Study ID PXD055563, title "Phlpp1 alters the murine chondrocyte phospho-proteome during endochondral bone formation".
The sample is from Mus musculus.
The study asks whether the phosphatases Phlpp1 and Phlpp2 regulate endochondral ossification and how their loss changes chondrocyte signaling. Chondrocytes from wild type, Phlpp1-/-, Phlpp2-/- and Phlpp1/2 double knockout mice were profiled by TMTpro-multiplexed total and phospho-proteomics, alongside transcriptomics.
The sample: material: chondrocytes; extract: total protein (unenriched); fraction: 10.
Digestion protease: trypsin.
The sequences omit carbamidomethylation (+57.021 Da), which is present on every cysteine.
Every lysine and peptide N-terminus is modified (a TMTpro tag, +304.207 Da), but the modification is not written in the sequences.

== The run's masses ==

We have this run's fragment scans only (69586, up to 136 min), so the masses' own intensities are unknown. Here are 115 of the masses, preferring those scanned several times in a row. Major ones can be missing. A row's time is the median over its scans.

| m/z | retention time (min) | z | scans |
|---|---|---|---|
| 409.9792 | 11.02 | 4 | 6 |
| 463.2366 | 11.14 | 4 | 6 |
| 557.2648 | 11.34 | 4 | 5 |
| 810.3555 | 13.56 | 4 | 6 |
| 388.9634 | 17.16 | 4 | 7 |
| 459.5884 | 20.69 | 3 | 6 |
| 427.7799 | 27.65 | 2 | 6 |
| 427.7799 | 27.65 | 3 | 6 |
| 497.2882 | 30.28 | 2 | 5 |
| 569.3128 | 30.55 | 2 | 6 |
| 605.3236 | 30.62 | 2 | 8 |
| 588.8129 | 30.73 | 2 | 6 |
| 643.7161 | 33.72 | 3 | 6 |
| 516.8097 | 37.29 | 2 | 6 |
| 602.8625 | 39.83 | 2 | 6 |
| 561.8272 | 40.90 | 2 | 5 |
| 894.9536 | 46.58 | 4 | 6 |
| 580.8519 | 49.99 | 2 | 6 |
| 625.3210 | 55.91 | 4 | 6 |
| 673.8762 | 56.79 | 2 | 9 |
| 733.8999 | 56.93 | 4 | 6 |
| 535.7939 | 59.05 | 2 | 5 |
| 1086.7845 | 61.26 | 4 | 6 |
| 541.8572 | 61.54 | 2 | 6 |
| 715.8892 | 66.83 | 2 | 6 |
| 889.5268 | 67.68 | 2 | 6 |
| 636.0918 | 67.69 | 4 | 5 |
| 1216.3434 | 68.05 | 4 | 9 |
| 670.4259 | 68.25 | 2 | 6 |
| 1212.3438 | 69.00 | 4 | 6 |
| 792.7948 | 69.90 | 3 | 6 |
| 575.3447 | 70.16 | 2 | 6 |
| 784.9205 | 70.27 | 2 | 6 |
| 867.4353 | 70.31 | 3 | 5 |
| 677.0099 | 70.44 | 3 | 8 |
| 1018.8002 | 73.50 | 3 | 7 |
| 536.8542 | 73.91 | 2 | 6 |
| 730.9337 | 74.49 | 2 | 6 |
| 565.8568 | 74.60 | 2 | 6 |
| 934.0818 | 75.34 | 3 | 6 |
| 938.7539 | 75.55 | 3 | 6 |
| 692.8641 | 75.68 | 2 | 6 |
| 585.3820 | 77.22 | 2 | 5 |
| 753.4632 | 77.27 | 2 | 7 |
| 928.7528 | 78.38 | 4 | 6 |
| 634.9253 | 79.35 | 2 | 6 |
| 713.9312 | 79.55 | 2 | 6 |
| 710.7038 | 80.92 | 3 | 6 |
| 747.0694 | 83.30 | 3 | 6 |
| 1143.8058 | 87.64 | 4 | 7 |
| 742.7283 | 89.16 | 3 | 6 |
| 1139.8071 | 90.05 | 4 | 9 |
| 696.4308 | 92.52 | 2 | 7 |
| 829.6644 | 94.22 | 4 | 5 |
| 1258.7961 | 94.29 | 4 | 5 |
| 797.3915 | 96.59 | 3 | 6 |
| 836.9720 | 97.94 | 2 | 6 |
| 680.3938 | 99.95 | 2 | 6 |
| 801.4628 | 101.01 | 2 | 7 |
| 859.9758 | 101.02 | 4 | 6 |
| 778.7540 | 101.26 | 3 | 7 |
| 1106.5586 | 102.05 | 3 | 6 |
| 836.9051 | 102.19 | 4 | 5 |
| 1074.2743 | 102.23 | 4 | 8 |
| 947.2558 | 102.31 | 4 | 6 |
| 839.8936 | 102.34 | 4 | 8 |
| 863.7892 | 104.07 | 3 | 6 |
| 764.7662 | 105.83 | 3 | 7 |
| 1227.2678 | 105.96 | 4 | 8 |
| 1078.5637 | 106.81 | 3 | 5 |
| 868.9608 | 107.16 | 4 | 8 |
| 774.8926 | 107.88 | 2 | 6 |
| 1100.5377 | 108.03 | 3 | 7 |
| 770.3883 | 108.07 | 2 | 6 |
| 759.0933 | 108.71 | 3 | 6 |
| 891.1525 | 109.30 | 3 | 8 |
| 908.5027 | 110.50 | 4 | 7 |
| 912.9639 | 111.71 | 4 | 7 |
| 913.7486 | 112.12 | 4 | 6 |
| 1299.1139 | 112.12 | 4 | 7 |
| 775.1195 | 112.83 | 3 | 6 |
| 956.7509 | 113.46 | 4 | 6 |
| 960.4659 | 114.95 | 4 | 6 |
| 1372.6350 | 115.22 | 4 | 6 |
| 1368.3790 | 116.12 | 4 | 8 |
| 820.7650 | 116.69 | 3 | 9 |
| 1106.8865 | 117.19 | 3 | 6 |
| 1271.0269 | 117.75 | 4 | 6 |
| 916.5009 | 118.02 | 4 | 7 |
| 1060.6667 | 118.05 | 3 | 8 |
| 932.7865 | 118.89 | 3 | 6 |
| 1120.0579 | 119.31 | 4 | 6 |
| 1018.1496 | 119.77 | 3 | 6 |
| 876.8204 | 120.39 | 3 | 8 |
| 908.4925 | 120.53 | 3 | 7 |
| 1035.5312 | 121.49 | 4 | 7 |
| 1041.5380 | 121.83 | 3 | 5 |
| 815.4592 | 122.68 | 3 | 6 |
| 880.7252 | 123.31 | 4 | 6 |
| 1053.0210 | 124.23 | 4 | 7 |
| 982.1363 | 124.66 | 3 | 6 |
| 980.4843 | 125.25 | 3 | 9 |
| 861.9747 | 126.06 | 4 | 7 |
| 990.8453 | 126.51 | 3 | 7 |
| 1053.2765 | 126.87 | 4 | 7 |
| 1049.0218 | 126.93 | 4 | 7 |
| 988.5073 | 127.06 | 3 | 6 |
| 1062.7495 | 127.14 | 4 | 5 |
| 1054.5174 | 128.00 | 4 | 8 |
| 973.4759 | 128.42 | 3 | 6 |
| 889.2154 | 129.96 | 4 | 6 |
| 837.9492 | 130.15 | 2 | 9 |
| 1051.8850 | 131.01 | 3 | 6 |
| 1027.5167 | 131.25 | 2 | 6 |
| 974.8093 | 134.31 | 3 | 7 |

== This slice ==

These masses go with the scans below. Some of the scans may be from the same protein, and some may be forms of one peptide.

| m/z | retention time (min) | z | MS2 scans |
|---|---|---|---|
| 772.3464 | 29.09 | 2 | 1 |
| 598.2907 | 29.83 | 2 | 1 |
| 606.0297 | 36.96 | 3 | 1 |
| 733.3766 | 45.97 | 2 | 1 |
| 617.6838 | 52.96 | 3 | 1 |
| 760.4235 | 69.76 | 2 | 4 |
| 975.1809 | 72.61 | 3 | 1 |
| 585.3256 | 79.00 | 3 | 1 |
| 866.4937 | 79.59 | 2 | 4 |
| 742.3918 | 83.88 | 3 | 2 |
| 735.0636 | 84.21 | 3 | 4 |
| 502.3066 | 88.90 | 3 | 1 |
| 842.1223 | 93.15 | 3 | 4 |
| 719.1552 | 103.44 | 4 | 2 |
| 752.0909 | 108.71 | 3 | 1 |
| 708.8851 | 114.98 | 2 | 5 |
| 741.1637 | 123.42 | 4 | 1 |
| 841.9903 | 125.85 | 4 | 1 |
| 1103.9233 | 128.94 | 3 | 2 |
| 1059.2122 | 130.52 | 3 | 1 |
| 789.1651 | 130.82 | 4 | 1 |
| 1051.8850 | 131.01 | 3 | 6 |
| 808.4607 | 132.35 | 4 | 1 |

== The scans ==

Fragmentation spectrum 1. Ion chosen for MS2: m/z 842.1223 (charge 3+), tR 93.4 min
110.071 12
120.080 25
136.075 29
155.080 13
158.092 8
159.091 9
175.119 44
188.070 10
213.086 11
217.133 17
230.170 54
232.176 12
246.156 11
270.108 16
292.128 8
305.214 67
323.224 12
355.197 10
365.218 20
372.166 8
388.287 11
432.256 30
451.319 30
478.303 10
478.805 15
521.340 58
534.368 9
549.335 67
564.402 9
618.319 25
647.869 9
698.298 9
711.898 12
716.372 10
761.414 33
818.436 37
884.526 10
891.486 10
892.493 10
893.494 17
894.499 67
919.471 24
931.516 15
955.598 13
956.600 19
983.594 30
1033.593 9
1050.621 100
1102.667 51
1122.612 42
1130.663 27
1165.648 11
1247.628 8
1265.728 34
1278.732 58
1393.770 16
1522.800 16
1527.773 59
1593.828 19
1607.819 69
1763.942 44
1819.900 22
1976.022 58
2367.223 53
Leading candidate: PFPDGLAEDIDKGEVSAR, probability 99%
Protein: Elongation factor 2 (Eef2, P58252)
Marked peaks: 120.080 imm. F; 158.092 y1-NH3; 175.119 y1; 213.086 int(PD); 246.156 y2; 270.108 int(PDG); 305.214 intact tag; 432.256 y4; 521.340 a2; 549.335 b2; 618.319 y6; 761.414 b4; 818.436 b5; 931.516 b6; 1033.593 y7-NH3; 1050.621 y7; 1165.648 y8; 1278.732 y9; 1393.770 y10; 1522.800 y11; 1593.828 y12; 1763.942 y14; 1976.022 y16

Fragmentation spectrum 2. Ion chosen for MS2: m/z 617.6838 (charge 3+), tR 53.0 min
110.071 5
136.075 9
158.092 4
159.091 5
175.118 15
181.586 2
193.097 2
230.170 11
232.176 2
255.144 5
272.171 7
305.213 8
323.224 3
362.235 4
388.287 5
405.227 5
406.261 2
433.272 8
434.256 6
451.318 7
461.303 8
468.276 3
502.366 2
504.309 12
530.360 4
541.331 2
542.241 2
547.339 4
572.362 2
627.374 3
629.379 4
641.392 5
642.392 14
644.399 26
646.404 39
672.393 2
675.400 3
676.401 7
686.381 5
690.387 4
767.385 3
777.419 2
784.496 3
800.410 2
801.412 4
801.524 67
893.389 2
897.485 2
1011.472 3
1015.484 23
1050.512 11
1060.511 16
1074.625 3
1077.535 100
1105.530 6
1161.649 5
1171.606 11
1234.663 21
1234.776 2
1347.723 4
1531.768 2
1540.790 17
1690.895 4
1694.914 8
Leading candidate: GAAWSGTDPKPR, probability 99%
Protein: Carbohydrate sulfotransferase 14 (Chst14, Q80V53)
Marked peaks: 158.092 y1-NH3; 159.091 imm. W; 175.118 y1; 255.144 y2-NH3; 272.171 y2; 305.213 intact tag; 362.235 b1; 433.272 b2; 504.309 b3; 690.387 b4; 777.419 b5; 784.496 y4-NH3; 801.524 y4; 1050.512 b8; 1074.625 y7; 1161.649 y8; 1347.723 y9

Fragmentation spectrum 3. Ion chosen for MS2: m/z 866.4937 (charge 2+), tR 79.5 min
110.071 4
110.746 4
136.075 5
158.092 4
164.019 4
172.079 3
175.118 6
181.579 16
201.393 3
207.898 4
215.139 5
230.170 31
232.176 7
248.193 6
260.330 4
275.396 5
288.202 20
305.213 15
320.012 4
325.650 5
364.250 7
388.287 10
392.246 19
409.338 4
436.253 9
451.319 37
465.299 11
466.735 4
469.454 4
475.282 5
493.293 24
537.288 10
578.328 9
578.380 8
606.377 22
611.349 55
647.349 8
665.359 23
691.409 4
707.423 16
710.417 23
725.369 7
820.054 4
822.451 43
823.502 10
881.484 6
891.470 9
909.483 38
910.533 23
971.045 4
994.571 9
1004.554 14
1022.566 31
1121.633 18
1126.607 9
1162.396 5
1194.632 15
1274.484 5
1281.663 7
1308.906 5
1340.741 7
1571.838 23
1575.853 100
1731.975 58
Leading candidate: STLTDSLVCK, probability 99%
Protein: Elongation factor 2 (Eef2, P58252)
Marked peaks: 215.139 int(TL); 305.213 intact tag; 364.250 a1; 392.246 b1; 451.319 y1; 465.299 a2; 475.282 b2-H2O; 493.293 b2; 578.380 a3; 606.377 b3; 611.349 y2; 707.423 b4; 710.417 y3; 822.451 b5; 823.502 y4; 881.484 a6; 891.470 b6-H2O; 909.483 b6; 910.533 y5; 994.571 a7; 1004.554 b7-H2O; 1022.566 b7; 1121.633 b8; 1126.607 y7; 1281.663 b9; 1340.741 y9; 1731.975 precursor

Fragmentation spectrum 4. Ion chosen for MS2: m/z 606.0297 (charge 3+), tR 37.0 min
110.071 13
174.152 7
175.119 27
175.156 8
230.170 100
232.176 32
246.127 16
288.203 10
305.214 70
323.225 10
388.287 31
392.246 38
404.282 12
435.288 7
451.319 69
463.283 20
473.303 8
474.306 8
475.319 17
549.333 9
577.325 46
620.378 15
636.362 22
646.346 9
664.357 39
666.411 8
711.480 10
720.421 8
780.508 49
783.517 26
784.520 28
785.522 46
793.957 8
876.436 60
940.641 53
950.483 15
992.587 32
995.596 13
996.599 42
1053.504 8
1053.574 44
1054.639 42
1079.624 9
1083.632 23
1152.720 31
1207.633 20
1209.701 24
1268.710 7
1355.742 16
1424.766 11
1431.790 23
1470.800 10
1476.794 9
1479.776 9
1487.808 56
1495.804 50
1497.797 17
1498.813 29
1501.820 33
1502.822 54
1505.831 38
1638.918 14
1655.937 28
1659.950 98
Leading candidate: SANSPDGKK, probability 99%
Protein: Elongation factor 2 (Eef2, P58252)
Marked peaks: 305.214 intact tag; 392.246 b1; 435.288 a2; 451.319 y1; 463.283 b2; 549.333 a3; 577.325 b3; 620.378 y6^2+; 636.362 a4; 646.346 b4-H2O; 664.357 b4; 876.436 b6; 940.641 y3; 1152.720 y5

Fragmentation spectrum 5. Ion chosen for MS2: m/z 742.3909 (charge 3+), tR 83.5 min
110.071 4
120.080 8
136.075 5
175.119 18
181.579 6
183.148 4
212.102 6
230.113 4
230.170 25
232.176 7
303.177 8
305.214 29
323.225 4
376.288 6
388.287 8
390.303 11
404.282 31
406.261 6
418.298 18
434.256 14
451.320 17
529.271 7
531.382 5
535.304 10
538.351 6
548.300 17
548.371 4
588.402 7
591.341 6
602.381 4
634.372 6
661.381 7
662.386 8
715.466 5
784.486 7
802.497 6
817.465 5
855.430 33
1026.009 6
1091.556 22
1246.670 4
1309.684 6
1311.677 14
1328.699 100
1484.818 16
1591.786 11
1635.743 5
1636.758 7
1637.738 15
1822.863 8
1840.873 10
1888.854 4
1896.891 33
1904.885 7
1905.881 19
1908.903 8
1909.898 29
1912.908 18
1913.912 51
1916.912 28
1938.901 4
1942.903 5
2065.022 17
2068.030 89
Leading candidate: ETVSEESNVLCLSK with a sodium ion in place of a proton (+21.982 Da); the site is not settled, probability 40%; alternatively none of these, probability 60%
Protein: Elongation factor 2 (Eef2, P58252), if the peptide is right
Marked peaks: 305.214 intact tag; 406.261 a1; 434.256 b1; 451.320 y1; 535.304 b2; 538.351 y2; 634.372 b3; 1591.786 y11

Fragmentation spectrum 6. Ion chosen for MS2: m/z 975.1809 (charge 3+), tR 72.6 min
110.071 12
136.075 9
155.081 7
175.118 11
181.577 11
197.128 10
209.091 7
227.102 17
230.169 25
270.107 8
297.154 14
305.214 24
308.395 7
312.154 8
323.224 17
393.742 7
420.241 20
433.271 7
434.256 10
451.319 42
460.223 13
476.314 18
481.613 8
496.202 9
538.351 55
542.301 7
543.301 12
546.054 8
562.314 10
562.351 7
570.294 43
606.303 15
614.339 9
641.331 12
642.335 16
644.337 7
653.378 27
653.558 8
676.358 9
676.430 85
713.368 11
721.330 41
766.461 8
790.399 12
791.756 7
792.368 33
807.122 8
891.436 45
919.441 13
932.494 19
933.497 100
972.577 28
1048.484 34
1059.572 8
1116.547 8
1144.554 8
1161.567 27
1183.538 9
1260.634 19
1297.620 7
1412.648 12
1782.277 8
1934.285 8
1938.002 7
Leading candidate: EQGGNEELVGPDPEPVPAQPQK, probability 99%
Protein: Zinc finger protein 512 (Znf512, Q69Z99)
Marked peaks: 270.107 int(GPD); 297.154 int(PAQ); 305.214 intact tag; 434.256 b1; 451.319 y1; 562.314 b2; 562.351 y2-NH3; 676.358 b4; 676.430 y3; 790.399 b5; 919.441 b6; 972.577 y6; 1048.484 b7; 1161.567 b8; 1260.634 b9

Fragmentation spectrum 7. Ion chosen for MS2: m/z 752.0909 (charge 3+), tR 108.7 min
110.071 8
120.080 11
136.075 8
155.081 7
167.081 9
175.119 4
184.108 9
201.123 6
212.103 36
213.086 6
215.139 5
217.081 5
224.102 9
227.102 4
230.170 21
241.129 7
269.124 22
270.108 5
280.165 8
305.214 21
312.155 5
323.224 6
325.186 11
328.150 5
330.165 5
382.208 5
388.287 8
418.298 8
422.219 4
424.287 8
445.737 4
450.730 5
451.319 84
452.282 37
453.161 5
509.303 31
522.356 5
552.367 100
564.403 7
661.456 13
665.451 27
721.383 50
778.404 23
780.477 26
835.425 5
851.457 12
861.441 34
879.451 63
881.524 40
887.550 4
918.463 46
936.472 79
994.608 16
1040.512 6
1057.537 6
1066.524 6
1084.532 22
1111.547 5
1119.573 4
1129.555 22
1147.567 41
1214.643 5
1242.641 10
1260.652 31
Leading candidate: FGPDGTGPNILTDITK, probability 99%
Protein: Elongation factor 2 (Eef2, P58252)
Marked peaks: 120.080 imm. F; 155.081 int(GP); 184.108 int(PN-CO); 212.103 int(PN); 213.086 int(PD); 215.139 int(LT); 217.081 int(TD); 269.124 int(GPN); 270.108 int(GPD); 305.214 intact tag; 312.155 int(LTD-H2O); 325.186 int(PNI); 330.165 int(LTD); 382.208 int(GPNI); 424.287 a1; 451.319 y1; 452.282 b1; 509.303 b2; 552.367 y2; 665.451 y3; 721.383 b4; 778.404 b5; 780.477 y4; 851.457 a6; 861.441 b6-H2O; 879.451 b6; 881.524 y5; 918.463 b7-H2O; 936.472 b7; 994.608 y6; 1119.573 a9; 1129.555 b9-H2O; 1147.567 b9; 1242.641 b10-H2O; 1260.652 b10

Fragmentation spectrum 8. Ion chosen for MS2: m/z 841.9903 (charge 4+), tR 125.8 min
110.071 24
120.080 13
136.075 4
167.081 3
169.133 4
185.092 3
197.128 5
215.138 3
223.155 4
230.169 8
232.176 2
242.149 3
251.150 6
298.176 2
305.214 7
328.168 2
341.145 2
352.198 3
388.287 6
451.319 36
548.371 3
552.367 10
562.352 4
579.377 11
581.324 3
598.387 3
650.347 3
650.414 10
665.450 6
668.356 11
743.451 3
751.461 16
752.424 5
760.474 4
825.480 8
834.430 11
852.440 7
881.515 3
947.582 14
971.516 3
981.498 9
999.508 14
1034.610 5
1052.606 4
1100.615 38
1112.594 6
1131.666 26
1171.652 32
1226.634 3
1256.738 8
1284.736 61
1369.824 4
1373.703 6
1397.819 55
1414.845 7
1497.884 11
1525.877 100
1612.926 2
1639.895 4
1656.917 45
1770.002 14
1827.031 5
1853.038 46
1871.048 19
Leading candidate: RWLPAGDALLQMITIHLPSPVTAQK, probability 99%
Protein: Elongation factor 2 (Eef2, P58252)
Marked peaks: 110.071 imm. H; 167.081 int(PS-H2O); 169.133 int(PV-CO); 185.092 int(PS); 197.128 int(PV); 215.138 int(IT); 223.155 int(IH-CO); 242.149 int(LQ); 251.150 int(IH); 298.176 int(LPS); 305.214 intact tag; 341.145 int(PAGD); 352.198 int(TIH); 451.319 y1; 562.352 y2-NH3; 579.377 y2; 650.414 y3; 743.451 b3-NH3; 751.461 y4; 760.474 b3; 947.582 y6; 1034.610 y7; 1100.615 b7; 1131.666 y8; 1171.652 b8; 1256.738 a9; 1284.736 b9; 1369.824 a10; 1397.819 b10; 1497.884 a11; 1525.877 b11; 1639.895 b12-NH3; 1656.917 b12; 1770.002 b13; 1853.038 b14-H2O; 1871.048 b14

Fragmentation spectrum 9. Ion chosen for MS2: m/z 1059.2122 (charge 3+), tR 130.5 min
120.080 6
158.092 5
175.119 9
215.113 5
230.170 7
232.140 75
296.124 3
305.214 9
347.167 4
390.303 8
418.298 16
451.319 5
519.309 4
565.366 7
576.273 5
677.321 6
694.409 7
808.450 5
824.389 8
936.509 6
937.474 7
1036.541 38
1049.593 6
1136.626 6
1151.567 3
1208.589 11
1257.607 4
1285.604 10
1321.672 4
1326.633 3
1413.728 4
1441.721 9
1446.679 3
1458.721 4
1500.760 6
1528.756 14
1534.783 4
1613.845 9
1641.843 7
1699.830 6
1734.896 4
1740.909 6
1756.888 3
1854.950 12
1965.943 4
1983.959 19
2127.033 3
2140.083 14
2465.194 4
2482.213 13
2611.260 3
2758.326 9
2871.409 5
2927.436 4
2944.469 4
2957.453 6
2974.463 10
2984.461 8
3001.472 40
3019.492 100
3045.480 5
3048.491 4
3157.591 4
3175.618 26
Leading candidate: LFENQLSGPESIVNIGDVLFTGTADGR plus a sodium ion in place of a proton (+21.982 Da), site not determined, probability 90%
Protein: Adipocyte plasma membrane-associated protein (Apmap, Q9D7N9)
Marked peaks: 120.080 imm. F; 158.092 y1-NH3; 175.119 y1; 215.113 y2-NH3; 232.140 y2; 305.214 intact tag; 347.167 y3; 390.303 a1; 418.298 b1; 565.366 b2; 576.273 y6; 677.321 y7; 694.409 b3; 808.450 b4; 824.389 y8; 936.509 b5; 937.474 y9; 1036.541 y10; 1049.593 b6; 1136.626 b7; 1151.567 y11; 1208.589 y12; 1321.672 y13; 1413.728 a10; 1441.721 b10; 1500.760 a11; 1528.756 b11; 1534.783 y15; 1613.845 a12; 1641.843 b12; 1734.896 y17; 1740.909 b13; 1854.950 b14; 1965.943 y19-NH3; 2127.033 y21; 2140.083 b17; 2465.194 y24-NH3; 2482.213 y24; 2611.260 y25; 2758.326 y26; 2927.436 b25-NH3; 2944.469 b25; 2984.461 b26-NH3; 3175.618 precursor

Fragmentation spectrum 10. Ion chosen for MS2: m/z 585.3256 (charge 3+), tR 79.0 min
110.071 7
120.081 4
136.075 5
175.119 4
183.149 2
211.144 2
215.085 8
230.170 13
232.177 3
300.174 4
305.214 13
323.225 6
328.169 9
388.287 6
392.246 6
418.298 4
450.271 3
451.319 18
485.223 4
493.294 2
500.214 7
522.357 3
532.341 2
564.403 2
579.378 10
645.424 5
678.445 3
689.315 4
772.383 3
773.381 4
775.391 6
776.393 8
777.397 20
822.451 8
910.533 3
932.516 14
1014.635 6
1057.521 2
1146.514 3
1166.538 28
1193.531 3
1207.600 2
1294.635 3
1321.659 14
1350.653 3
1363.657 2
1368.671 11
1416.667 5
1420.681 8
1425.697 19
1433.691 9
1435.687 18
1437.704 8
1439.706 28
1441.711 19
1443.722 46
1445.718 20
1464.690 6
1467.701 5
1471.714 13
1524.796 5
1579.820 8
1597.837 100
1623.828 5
Leading candidate: STLTDSLVCK, carrying a sodium ion in place of a proton (+21.982 Da) at an undetermined site, probability 30%; alternatively none of these, probability 70%
Protein: Elongation factor 2 (Eef2, P58252), if the peptide is right
Marked peaks: 305.214 intact tag; 392.246 b1; 451.319 y1; 493.294 b2; 910.533 y5

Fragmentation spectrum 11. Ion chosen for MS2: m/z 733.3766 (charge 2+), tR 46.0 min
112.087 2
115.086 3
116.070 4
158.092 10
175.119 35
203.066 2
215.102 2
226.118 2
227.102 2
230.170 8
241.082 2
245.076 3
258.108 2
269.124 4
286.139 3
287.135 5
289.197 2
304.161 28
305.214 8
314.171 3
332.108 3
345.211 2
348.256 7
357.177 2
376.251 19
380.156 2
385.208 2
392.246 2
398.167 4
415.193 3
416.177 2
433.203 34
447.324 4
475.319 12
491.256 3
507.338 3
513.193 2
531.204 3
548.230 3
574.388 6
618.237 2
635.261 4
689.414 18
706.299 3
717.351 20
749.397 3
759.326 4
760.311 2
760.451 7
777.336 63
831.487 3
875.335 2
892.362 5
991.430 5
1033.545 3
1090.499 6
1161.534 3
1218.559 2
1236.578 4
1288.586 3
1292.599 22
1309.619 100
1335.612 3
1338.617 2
Leading candidate: AVVDAASDEER, probability 99%
Protein: Histone PARylation factor 1 (Hpf1, Q8CFE2)
Marked peaks: 112.087 imm. R-NH3; 158.092 y1-NH3; 175.119 y1; 203.066 int(SD); 215.102 int(VD); 245.076 int(DE); 258.108 int(DAA); 286.139 int(VDA); 287.135 y2-NH3; 304.161 y2; 305.214 intact tag; 314.171 int(VVD); 332.108 int(SDE); 348.256 a1; 357.177 int(VDAA); 376.251 b1; 385.208 int(VVDA); 415.193 y3-H2O; 416.177 y3-NH3; 433.203 y3; 447.324 a2; 475.319 b2; 531.204 y4-NH3; 548.230 y4; 574.388 b3; 618.237 y5-NH3; 635.261 y5; 689.414 b4; 706.299 y6; 759.326 y7-H2O; 760.311 y7-NH3; 760.451 b5; 777.336 y7; 831.487 b6; 875.335 y8-NH3; 892.362 y8; 991.430 y9; 1033.545 b8; 1090.499 y10

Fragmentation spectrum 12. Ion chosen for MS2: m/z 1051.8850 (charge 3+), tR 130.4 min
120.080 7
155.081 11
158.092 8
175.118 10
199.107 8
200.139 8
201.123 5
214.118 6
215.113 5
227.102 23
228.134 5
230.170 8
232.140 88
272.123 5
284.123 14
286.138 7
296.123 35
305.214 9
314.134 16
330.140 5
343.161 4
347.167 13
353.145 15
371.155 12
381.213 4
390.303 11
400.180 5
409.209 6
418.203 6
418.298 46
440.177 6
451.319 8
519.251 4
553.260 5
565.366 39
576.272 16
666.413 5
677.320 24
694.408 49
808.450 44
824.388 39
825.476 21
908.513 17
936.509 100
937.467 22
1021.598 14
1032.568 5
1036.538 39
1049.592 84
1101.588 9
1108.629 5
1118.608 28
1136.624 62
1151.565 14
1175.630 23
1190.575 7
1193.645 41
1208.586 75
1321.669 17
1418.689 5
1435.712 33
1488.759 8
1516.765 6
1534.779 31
Compared with scan 9, the neutral mass is about 21.98 Da lighter. Recurring here: that scan's y7, y8, y9, y10, y11, y12, y13 and y15.
Leading candidate: LFENQLSGPESIVNIGDVLFTGTADGR, probability 99%
Protein: Adipocyte plasma membrane-associated protein (Apmap, Q9D7N9)
Marked peaks: 120.080 imm. F; 155.081 int(GP); 158.092 y1-NH3; 175.118 y1; 199.107 int(PE-CO); 200.139 int(NI-CO); 201.123 int(LS); 214.118 int(VN); 215.113 y2-NH3; 227.102 int(PE); 228.134 int(NI); 232.140 y2; 272.123 int(GDV); 284.123 int(GPE); 286.138 int(IGD); 296.123 int(PES-H2O); 305.214 intact tag; 314.134 int(PES); 330.140 y3-NH3; 347.167 y3; 371.155 int(SGPE); 390.303 a1; 400.180 int(NIGD); 418.203 y4; 418.298 b1; 519.251 y5; 565.366 b2; 576.272 y6; 666.413 a3; 677.320 y7; 694.408 b3; 808.450 b4; 824.388 y8; 908.513 a5; 936.509 b5; 937.467 y9; 1021.598 a6; 1032.568 b6-NH3; 1036.538 y10; 1049.592 b6; 1108.629 a7; 1118.608 b7-H2O; 1136.624 b7; 1151.565 y11; 1175.630 b8-H2O; 1190.575 y12-H2O; 1193.645 b8; 1208.586 y12; 1321.669 y13; 1418.689 y14-NH3; 1435.712 y14; 1488.759 b11-H2O; 1516.765 y15-H2O; 1534.779 y15

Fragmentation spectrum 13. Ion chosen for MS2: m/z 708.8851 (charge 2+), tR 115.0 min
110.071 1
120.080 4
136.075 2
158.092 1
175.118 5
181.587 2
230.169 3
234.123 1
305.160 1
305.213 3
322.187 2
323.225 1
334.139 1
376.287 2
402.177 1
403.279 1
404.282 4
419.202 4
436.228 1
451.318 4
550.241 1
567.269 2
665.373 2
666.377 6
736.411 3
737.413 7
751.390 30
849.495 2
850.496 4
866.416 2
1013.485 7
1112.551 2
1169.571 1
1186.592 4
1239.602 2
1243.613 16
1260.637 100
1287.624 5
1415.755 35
Leading candidate: VFDAIMNFR, probability 99%
Protein: Elongation factor 2 (Eef2, P58252)
Marked peaks: 120.080 imm. F; 158.092 y1-NH3; 175.118 y1; 305.160 y2-NH3; 305.213 intact tag; 322.187 y2; 334.139 int(FDA); 376.287 a1; 404.282 b1; 419.202 y3-NH3; 436.228 y3; 550.241 y4-NH3; 567.269 y4; 666.377 b3; 737.413 b4; 751.390 y6; 850.496 b5; 866.416 y7; 1013.485 y8

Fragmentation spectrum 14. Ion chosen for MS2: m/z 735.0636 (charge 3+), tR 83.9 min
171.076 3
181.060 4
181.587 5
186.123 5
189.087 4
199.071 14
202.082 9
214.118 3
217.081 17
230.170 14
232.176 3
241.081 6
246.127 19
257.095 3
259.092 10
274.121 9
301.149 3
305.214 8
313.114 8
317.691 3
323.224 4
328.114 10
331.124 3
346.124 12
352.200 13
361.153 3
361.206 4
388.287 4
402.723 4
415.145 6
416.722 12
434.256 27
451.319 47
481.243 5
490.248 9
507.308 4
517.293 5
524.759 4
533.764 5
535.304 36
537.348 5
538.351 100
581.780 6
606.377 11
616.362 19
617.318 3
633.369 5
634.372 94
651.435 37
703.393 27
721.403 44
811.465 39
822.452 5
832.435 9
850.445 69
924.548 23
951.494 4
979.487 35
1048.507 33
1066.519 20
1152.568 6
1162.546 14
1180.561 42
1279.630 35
Leading candidate: ETVSEESNVLCLSK, probability 99%
Protein: Elongation factor 2 (Eef2, P58252)
Marked peaks: 186.123 int(NV-CO); 189.087 int(SE-CO); 199.071 int(SE-H2O); 202.082 int(SN); 214.118 int(NV); 217.081 int(SE); 241.081 int(EE-H2O); 246.127 int(LC-CO); 259.092 int(EE); 274.121 int(LC); 301.149 int(SNV); 305.214 intact tag; 313.114 int(ESN-H2O); 328.114 int(SEE-H2O); 331.124 int(ESN); 346.124 int(SEE); 361.153 int(CLS); 434.256 b1; 451.319 y1; 507.308 a2; 517.293 b2-H2O; 535.304 b2; 538.351 y2; 606.377 a3; 616.362 b3-H2O; 634.372 b3; 651.435 y3; 703.393 b4-H2O; 721.403 b4; 811.465 y4; 822.452 a5; 832.435 b5-H2O; 850.445 b5; 924.548 y5; 951.494 a6; 979.487 b6; 1048.507 b7-H2O; 1066.519 b7; 1152.568 a8; 1162.546 b8-H2O; 1180.561 b8; 1279.630 b9

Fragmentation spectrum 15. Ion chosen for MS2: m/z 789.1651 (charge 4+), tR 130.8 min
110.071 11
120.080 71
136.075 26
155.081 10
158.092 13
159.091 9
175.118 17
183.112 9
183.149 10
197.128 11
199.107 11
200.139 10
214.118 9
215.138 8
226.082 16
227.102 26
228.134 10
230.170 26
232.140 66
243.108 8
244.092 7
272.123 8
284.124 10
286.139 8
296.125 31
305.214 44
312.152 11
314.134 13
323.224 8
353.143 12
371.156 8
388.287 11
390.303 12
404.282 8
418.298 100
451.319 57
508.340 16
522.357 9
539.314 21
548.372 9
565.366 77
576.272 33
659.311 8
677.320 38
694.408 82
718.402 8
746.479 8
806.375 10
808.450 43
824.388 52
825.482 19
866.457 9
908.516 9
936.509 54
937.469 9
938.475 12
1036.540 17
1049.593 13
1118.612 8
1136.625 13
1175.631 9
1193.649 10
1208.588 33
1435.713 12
The same neutral mass as scan 12, in a different charge state and at about the same time. Shared peaks include that scan's y2, y6, y7, y8, y9, y10, y12 and y14.
Leading candidate: LFENQLSGPESIVNIGDVLFTGTADGR, probability 99%
Protein: Adipocyte plasma membrane-associated protein (Apmap, Q9D7N9)
Marked peaks: 120.080 imm. F; 155.081 int(GP); 158.092 y1-NH3; 175.118 y1; 199.107 int(PE-CO); 200.139 int(NI-CO); 214.118 int(VN); 226.082 int(EN-H2O); 227.102 int(PE); 228.134 int(NI); 232.140 y2; 243.108 int(NQ); 244.092 int(EN); 272.123 int(GDV); 284.124 int(GPE); 286.139 int(IGD); 296.125 int(PES-H2O); 305.214 intact tag; 314.134 int(PES); 371.156 int(SGPE); 390.303 a1; 418.298 b1; 565.366 b2; 576.272 y6; 659.311 y7-H2O; 677.320 y7; 694.408 b3; 806.375 y8-H2O; 808.450 b4; 824.388 y8; 908.516 a5; 936.509 b5; 937.469 y9; 1036.540 y10; 1049.593 b6; 1118.612 b7-H2O; 1136.625 b7; 1175.631 b8-H2O; 1193.649 b8; 1208.588 y12; 1435.713 y14

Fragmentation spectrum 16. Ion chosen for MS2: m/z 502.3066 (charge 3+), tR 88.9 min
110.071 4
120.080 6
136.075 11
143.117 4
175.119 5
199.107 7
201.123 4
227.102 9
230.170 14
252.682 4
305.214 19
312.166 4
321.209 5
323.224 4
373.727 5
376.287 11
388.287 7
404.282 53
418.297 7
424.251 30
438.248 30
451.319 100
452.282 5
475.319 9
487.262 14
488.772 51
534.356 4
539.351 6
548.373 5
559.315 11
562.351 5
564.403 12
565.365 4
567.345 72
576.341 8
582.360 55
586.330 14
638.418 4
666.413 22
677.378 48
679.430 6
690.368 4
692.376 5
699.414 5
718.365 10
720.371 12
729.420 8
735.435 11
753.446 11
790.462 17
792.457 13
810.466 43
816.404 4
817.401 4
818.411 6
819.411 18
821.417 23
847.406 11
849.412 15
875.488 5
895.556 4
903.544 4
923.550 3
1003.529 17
Leading candidate: VYVSGLMK, probability 99%
Protein: Adipocyte plasma membrane-associated protein (Apmap, Q9D7N9)
Marked peaks: 136.075 imm. Y; 305.214 intact tag; 376.287 a1; 404.282 b1; 451.319 y1; 539.351 a2; 567.345 b2; 582.360 y2; 638.418 a3; 666.413 b3; 735.435 b4-H2O; 753.446 b4; 792.457 b5-H2O; 810.466 b5; 895.556 a6; 923.550 b6

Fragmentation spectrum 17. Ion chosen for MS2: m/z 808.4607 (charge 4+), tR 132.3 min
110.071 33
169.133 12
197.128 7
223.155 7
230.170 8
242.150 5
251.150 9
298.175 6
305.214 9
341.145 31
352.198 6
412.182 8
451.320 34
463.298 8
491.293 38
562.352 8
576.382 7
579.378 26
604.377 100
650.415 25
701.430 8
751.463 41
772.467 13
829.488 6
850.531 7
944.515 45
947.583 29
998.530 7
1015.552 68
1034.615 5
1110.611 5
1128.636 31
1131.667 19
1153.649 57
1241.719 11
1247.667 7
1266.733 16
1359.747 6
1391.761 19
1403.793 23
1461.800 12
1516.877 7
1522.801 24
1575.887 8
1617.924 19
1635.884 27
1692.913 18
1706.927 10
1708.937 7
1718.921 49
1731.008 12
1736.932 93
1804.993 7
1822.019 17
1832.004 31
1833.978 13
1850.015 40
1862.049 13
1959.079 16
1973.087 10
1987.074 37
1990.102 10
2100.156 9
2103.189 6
Leading candidate: not identified

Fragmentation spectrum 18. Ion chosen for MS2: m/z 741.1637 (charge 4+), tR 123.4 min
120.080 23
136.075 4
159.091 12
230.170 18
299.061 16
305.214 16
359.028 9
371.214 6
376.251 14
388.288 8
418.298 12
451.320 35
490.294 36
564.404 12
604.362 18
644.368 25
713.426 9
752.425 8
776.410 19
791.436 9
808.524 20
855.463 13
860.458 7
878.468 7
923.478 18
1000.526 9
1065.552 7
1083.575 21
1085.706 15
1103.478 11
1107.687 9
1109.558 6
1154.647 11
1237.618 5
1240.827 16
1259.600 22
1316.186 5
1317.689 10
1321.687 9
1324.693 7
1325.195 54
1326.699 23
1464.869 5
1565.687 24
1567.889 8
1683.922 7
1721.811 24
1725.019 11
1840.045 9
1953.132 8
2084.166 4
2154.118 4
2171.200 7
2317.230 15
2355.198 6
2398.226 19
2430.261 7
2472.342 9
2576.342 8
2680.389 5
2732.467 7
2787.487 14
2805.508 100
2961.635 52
Leading candidate: ANPGFSMLDFLSDKPFIK plus a sodium ion in place of a proton (+21.982 Da), site not determined, probability 90%
Protein: Adipocyte plasma membrane-associated protein (Apmap, Q9D7N9)
Marked peaks: 120.080 imm. F; 305.214 intact tag; 376.251 b1; 451.320 y1; 490.294 b2; 564.404 y2; 644.368 b4; 791.436 b5; 808.524 y4; 860.458 b6-H2O; 878.468 b6; 1237.618 b9; 1240.827 y5; 1464.869 y7; 1721.811 b13; 1725.019 y9; 1840.045 y10; 1953.132 y11; 2084.166 y12; 2154.118 b14; 2171.200 y13; 2398.226 b16; 2472.342 y16; 2961.635 precursor

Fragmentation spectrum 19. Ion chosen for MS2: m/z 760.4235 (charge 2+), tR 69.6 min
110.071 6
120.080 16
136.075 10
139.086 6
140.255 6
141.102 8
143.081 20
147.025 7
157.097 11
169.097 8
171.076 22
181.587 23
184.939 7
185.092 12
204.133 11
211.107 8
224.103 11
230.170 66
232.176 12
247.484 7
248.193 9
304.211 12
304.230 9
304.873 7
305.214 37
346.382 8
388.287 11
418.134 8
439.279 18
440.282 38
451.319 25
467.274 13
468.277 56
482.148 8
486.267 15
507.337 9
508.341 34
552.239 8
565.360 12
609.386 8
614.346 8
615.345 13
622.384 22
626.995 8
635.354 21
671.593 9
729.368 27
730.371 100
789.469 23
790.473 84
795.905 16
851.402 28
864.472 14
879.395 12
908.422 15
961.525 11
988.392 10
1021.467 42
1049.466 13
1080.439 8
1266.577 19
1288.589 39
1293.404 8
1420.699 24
Leading candidate: YFDPANGK, probability 99%
Protein: Elongation factor 2 (Eef2, P58252)
Marked peaks: 120.080 imm. F; 136.075 imm. Y; 305.214 intact tag; 440.282 a1; 451.319 y1; 468.277 b1; 508.341 y2; 615.345 b2; 622.384 y3; 730.371 b3; 790.473 y5

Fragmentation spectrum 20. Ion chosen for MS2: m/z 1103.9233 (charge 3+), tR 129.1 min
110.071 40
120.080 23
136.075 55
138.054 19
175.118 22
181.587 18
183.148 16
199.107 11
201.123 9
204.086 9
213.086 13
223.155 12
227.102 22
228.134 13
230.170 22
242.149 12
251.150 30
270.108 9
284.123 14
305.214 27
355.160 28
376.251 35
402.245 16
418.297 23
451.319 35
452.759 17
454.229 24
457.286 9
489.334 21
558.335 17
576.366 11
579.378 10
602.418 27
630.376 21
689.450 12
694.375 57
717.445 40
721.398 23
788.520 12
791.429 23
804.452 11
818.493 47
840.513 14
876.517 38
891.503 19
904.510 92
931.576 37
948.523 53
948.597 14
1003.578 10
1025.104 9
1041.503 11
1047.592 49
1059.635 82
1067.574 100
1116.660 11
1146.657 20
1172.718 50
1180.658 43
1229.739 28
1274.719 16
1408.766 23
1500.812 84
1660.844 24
Leading candidate: LM[Oxidation]EPIYLVEIQCPEQVVGGIYGVLNR, probability 99%
Protein: Elongation factor 2 (Eef2, P58252)
Marked peaks: 136.075 imm. Y; 175.118 y1; 199.107 int(EP-CO); 227.102 int(EP); 228.134 int(QV); 242.149 int(IQ); 305.214 intact tag; 355.160 int(PEQ); 402.245 y3; 418.297 b1; 454.229 int(PEQV); 558.335 y5; 630.376 b3-CH4SO; 694.375 b3; 721.398 y6; 791.429 b4; 840.513 b5-CH4SO; 876.517 a5; 891.503 y8; 904.510 b5; 948.523 y9; 1003.578 b6-CH4SO; 1047.592 y10; 1067.574 b6; 1116.660 b7-CH4SO; 1146.657 y11; 1180.658 b7; 1274.719 y12; 1408.766 b9; 1500.812 y14; 1660.844 y15

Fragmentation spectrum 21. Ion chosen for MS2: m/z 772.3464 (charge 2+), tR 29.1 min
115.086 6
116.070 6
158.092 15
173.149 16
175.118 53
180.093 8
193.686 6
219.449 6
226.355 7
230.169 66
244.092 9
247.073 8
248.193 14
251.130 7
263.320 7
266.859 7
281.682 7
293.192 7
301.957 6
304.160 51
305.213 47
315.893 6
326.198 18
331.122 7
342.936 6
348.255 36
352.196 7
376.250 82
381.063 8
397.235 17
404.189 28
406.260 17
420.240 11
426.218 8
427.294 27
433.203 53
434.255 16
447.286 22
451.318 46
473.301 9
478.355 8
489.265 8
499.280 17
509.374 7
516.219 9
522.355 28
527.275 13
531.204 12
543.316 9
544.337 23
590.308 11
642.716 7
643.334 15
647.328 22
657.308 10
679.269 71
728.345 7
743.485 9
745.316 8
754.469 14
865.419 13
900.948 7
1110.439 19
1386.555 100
Leading candidate: ETSQDMDEER, probability 75%; alternatively none of these, probability 25%
Protein: Kinesin-like protein KIF11 (Kif11, Q6P9P6), if the peptide is right
Marked peaks: 158.092 y1-NH3; 175.118 y1; 304.160 y2; 305.213 intact tag; 331.122 int(SQD); 406.260 a1; 433.203 y3; 434.255 b1; 531.204 y4-NH3; 679.269 y5; 865.419 b5; 1110.439 y9

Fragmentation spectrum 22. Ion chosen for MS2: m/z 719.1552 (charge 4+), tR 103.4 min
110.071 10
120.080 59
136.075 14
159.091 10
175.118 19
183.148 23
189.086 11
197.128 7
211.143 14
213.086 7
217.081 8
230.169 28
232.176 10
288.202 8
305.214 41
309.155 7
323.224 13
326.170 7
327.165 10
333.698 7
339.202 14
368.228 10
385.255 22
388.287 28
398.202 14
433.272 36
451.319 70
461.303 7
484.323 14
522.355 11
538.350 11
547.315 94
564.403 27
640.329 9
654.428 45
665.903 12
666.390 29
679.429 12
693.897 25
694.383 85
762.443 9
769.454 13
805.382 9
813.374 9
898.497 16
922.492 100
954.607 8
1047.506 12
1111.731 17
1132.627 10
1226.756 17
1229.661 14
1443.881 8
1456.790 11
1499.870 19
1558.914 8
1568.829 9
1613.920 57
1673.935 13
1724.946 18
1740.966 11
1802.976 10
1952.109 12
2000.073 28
Leading candidate: QNFIDPLQNLCDKDLK, probability 99%
Protein: Endophilin-A2 (Sh3gl1, Q62419)
Marked peaks: 120.080 imm. F; 183.148 int(PL-CO); 211.143 int(PL); 213.086 int(DP); 305.214 intact tag; 326.170 int(IDP); 339.202 int(PLQ); 433.272 b1; 451.319 y1; 547.315 b2; 564.403 y2; 666.390 a3; 679.429 y3; 693.897 y6^2+; 694.383 b3; 922.492 b5; 1111.731 y4; 1132.627 b7; 1226.756 y5; 1499.870 y7; 1613.920 y8; 1724.946 y9-NH3; 1952.109 y11

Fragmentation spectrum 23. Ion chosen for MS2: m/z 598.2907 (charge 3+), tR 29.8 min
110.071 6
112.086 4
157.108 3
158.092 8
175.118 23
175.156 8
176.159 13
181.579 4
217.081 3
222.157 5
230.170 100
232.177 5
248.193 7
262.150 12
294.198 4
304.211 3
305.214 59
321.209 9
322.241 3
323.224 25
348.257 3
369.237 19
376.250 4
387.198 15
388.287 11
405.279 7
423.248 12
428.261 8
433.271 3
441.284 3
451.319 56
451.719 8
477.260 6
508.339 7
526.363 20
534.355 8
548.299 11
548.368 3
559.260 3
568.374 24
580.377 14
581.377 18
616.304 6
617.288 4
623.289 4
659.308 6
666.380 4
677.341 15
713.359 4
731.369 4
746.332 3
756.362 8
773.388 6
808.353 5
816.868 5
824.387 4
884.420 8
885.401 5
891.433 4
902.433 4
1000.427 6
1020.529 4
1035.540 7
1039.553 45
Leading candidate: AGDEVDEPSERER, probability 99%
Protein: Zinc finger protein 512 (Znf512, Q69Z99)
Marked peaks: 112.086 imm. R-NH3; 157.108 y1-H2O; 158.092 y1-NH3; 175.118 y1; 305.214 intact tag; 348.257 a1; 376.250 b1; 387.198 y6^2+; 405.279 a2; 433.271 b2; 451.719 y7^2+; 548.299 b3; 623.289 y10^2+; 659.308 y5-NH3; 677.341 b4; 756.362 y6-NH3; 773.388 y6; 884.420 y7-H2O; 885.401 y7-NH3; 891.433 b6; 902.433 y7; 1000.427 y8-NH3

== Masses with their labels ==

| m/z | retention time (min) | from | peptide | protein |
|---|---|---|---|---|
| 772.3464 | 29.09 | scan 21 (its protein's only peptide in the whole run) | ETSQDMDEER (uncertain) | Kif11, if the peptide is right (rests on one peptide) |
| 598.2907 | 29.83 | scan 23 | AGDEVDEPSERER | Znf512 |
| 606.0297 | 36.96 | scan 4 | SANSPDGKK | Eef2 |
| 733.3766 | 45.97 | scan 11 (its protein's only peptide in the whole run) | AVVDAASDEER | Hpf1 (rests on one peptide) |
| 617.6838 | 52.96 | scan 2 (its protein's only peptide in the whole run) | GAAWSGTDPKPR | Chst14 (rests on one peptide) |
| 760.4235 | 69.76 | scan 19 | YFDPANGK | Eef2 |
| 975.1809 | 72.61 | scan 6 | EQGGNEELVGPDPEPVPAQPQK | Znf512 |
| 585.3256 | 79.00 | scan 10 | STLTDSLVCK with a sodium ion in place of a proton (+21.982 Da) (unlocalised) (only a guess) | Eef2, if the peptide is right |
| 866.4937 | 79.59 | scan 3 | STLTDSLVCK | Eef2 |
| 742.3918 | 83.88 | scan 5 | ETVSEESNVLCLSK, carrying a sodium ion in place of a proton (+21.982 Da) at an undetermined site (only a guess) | Eef2, if the peptide is right |
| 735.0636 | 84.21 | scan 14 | ETVSEESNVLCLSK | Eef2 |
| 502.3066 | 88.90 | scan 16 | VYVSGLMK | Apmap |
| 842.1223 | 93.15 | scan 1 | PFPDGLAEDIDKGEVSAR | Eef2 |
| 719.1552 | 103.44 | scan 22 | QNFIDPLQNLCDKDLK | Sh3gl1 |
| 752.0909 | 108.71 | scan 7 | FGPDGTGPNILTDITK | Eef2 |
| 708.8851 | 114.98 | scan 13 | VFDAIMNFR | Eef2 |
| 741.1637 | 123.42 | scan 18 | ANPGFSMLDFLSDKPFIK with a sodium ion in place of a proton (+21.982 Da); the site is not settled | Apmap |
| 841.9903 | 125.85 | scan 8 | RWLPAGDALLQMITIHLPSPVTAQK | Eef2 |
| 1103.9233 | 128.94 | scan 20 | LM[Oxidation]EPIYLVEIQCPEQVVGGIYGVLNR | Eef2 |
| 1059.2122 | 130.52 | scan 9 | LFENQLSGPESIVNIGDVLFTGTADGR plus a sodium ion in place of a proton (+21.982 Da), site not determined | Apmap |
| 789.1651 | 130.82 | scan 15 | LFENQLSGPESIVNIGDVLFTGTADGR | Apmap |
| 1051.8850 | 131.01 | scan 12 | LFENQLSGPESIVNIGDVLFTGTADGR | Apmap |
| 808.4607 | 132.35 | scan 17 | no label | - |

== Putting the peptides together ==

- Scans 1, 3, 4, 7, 8, 13, 14, 19 and 20: 9 peptides of Elongation factor 2 (Eef2, P58252). These scans cover residues 33-42, 265-272, 276-284, 300-308, 342-366, 581-594, 608-625, 652-667 and 740-765 of its 858 residues. Scans 5 and 10 may belong here too.
- Scans 6 and 23: 2 peptides of Zinc finger protein 512 (Znf512, Q69Z99). These scans cover residues 231-243 and 528-549 of its 562 residues.
- Scans 9, 12, 15, 16 and 18: 3 peptides of Adipocyte plasma membrane-associated protein (Apmap, Q9D7N9). These scans cover residues 93-119, 283-290 and 324-341 of its 415 residues.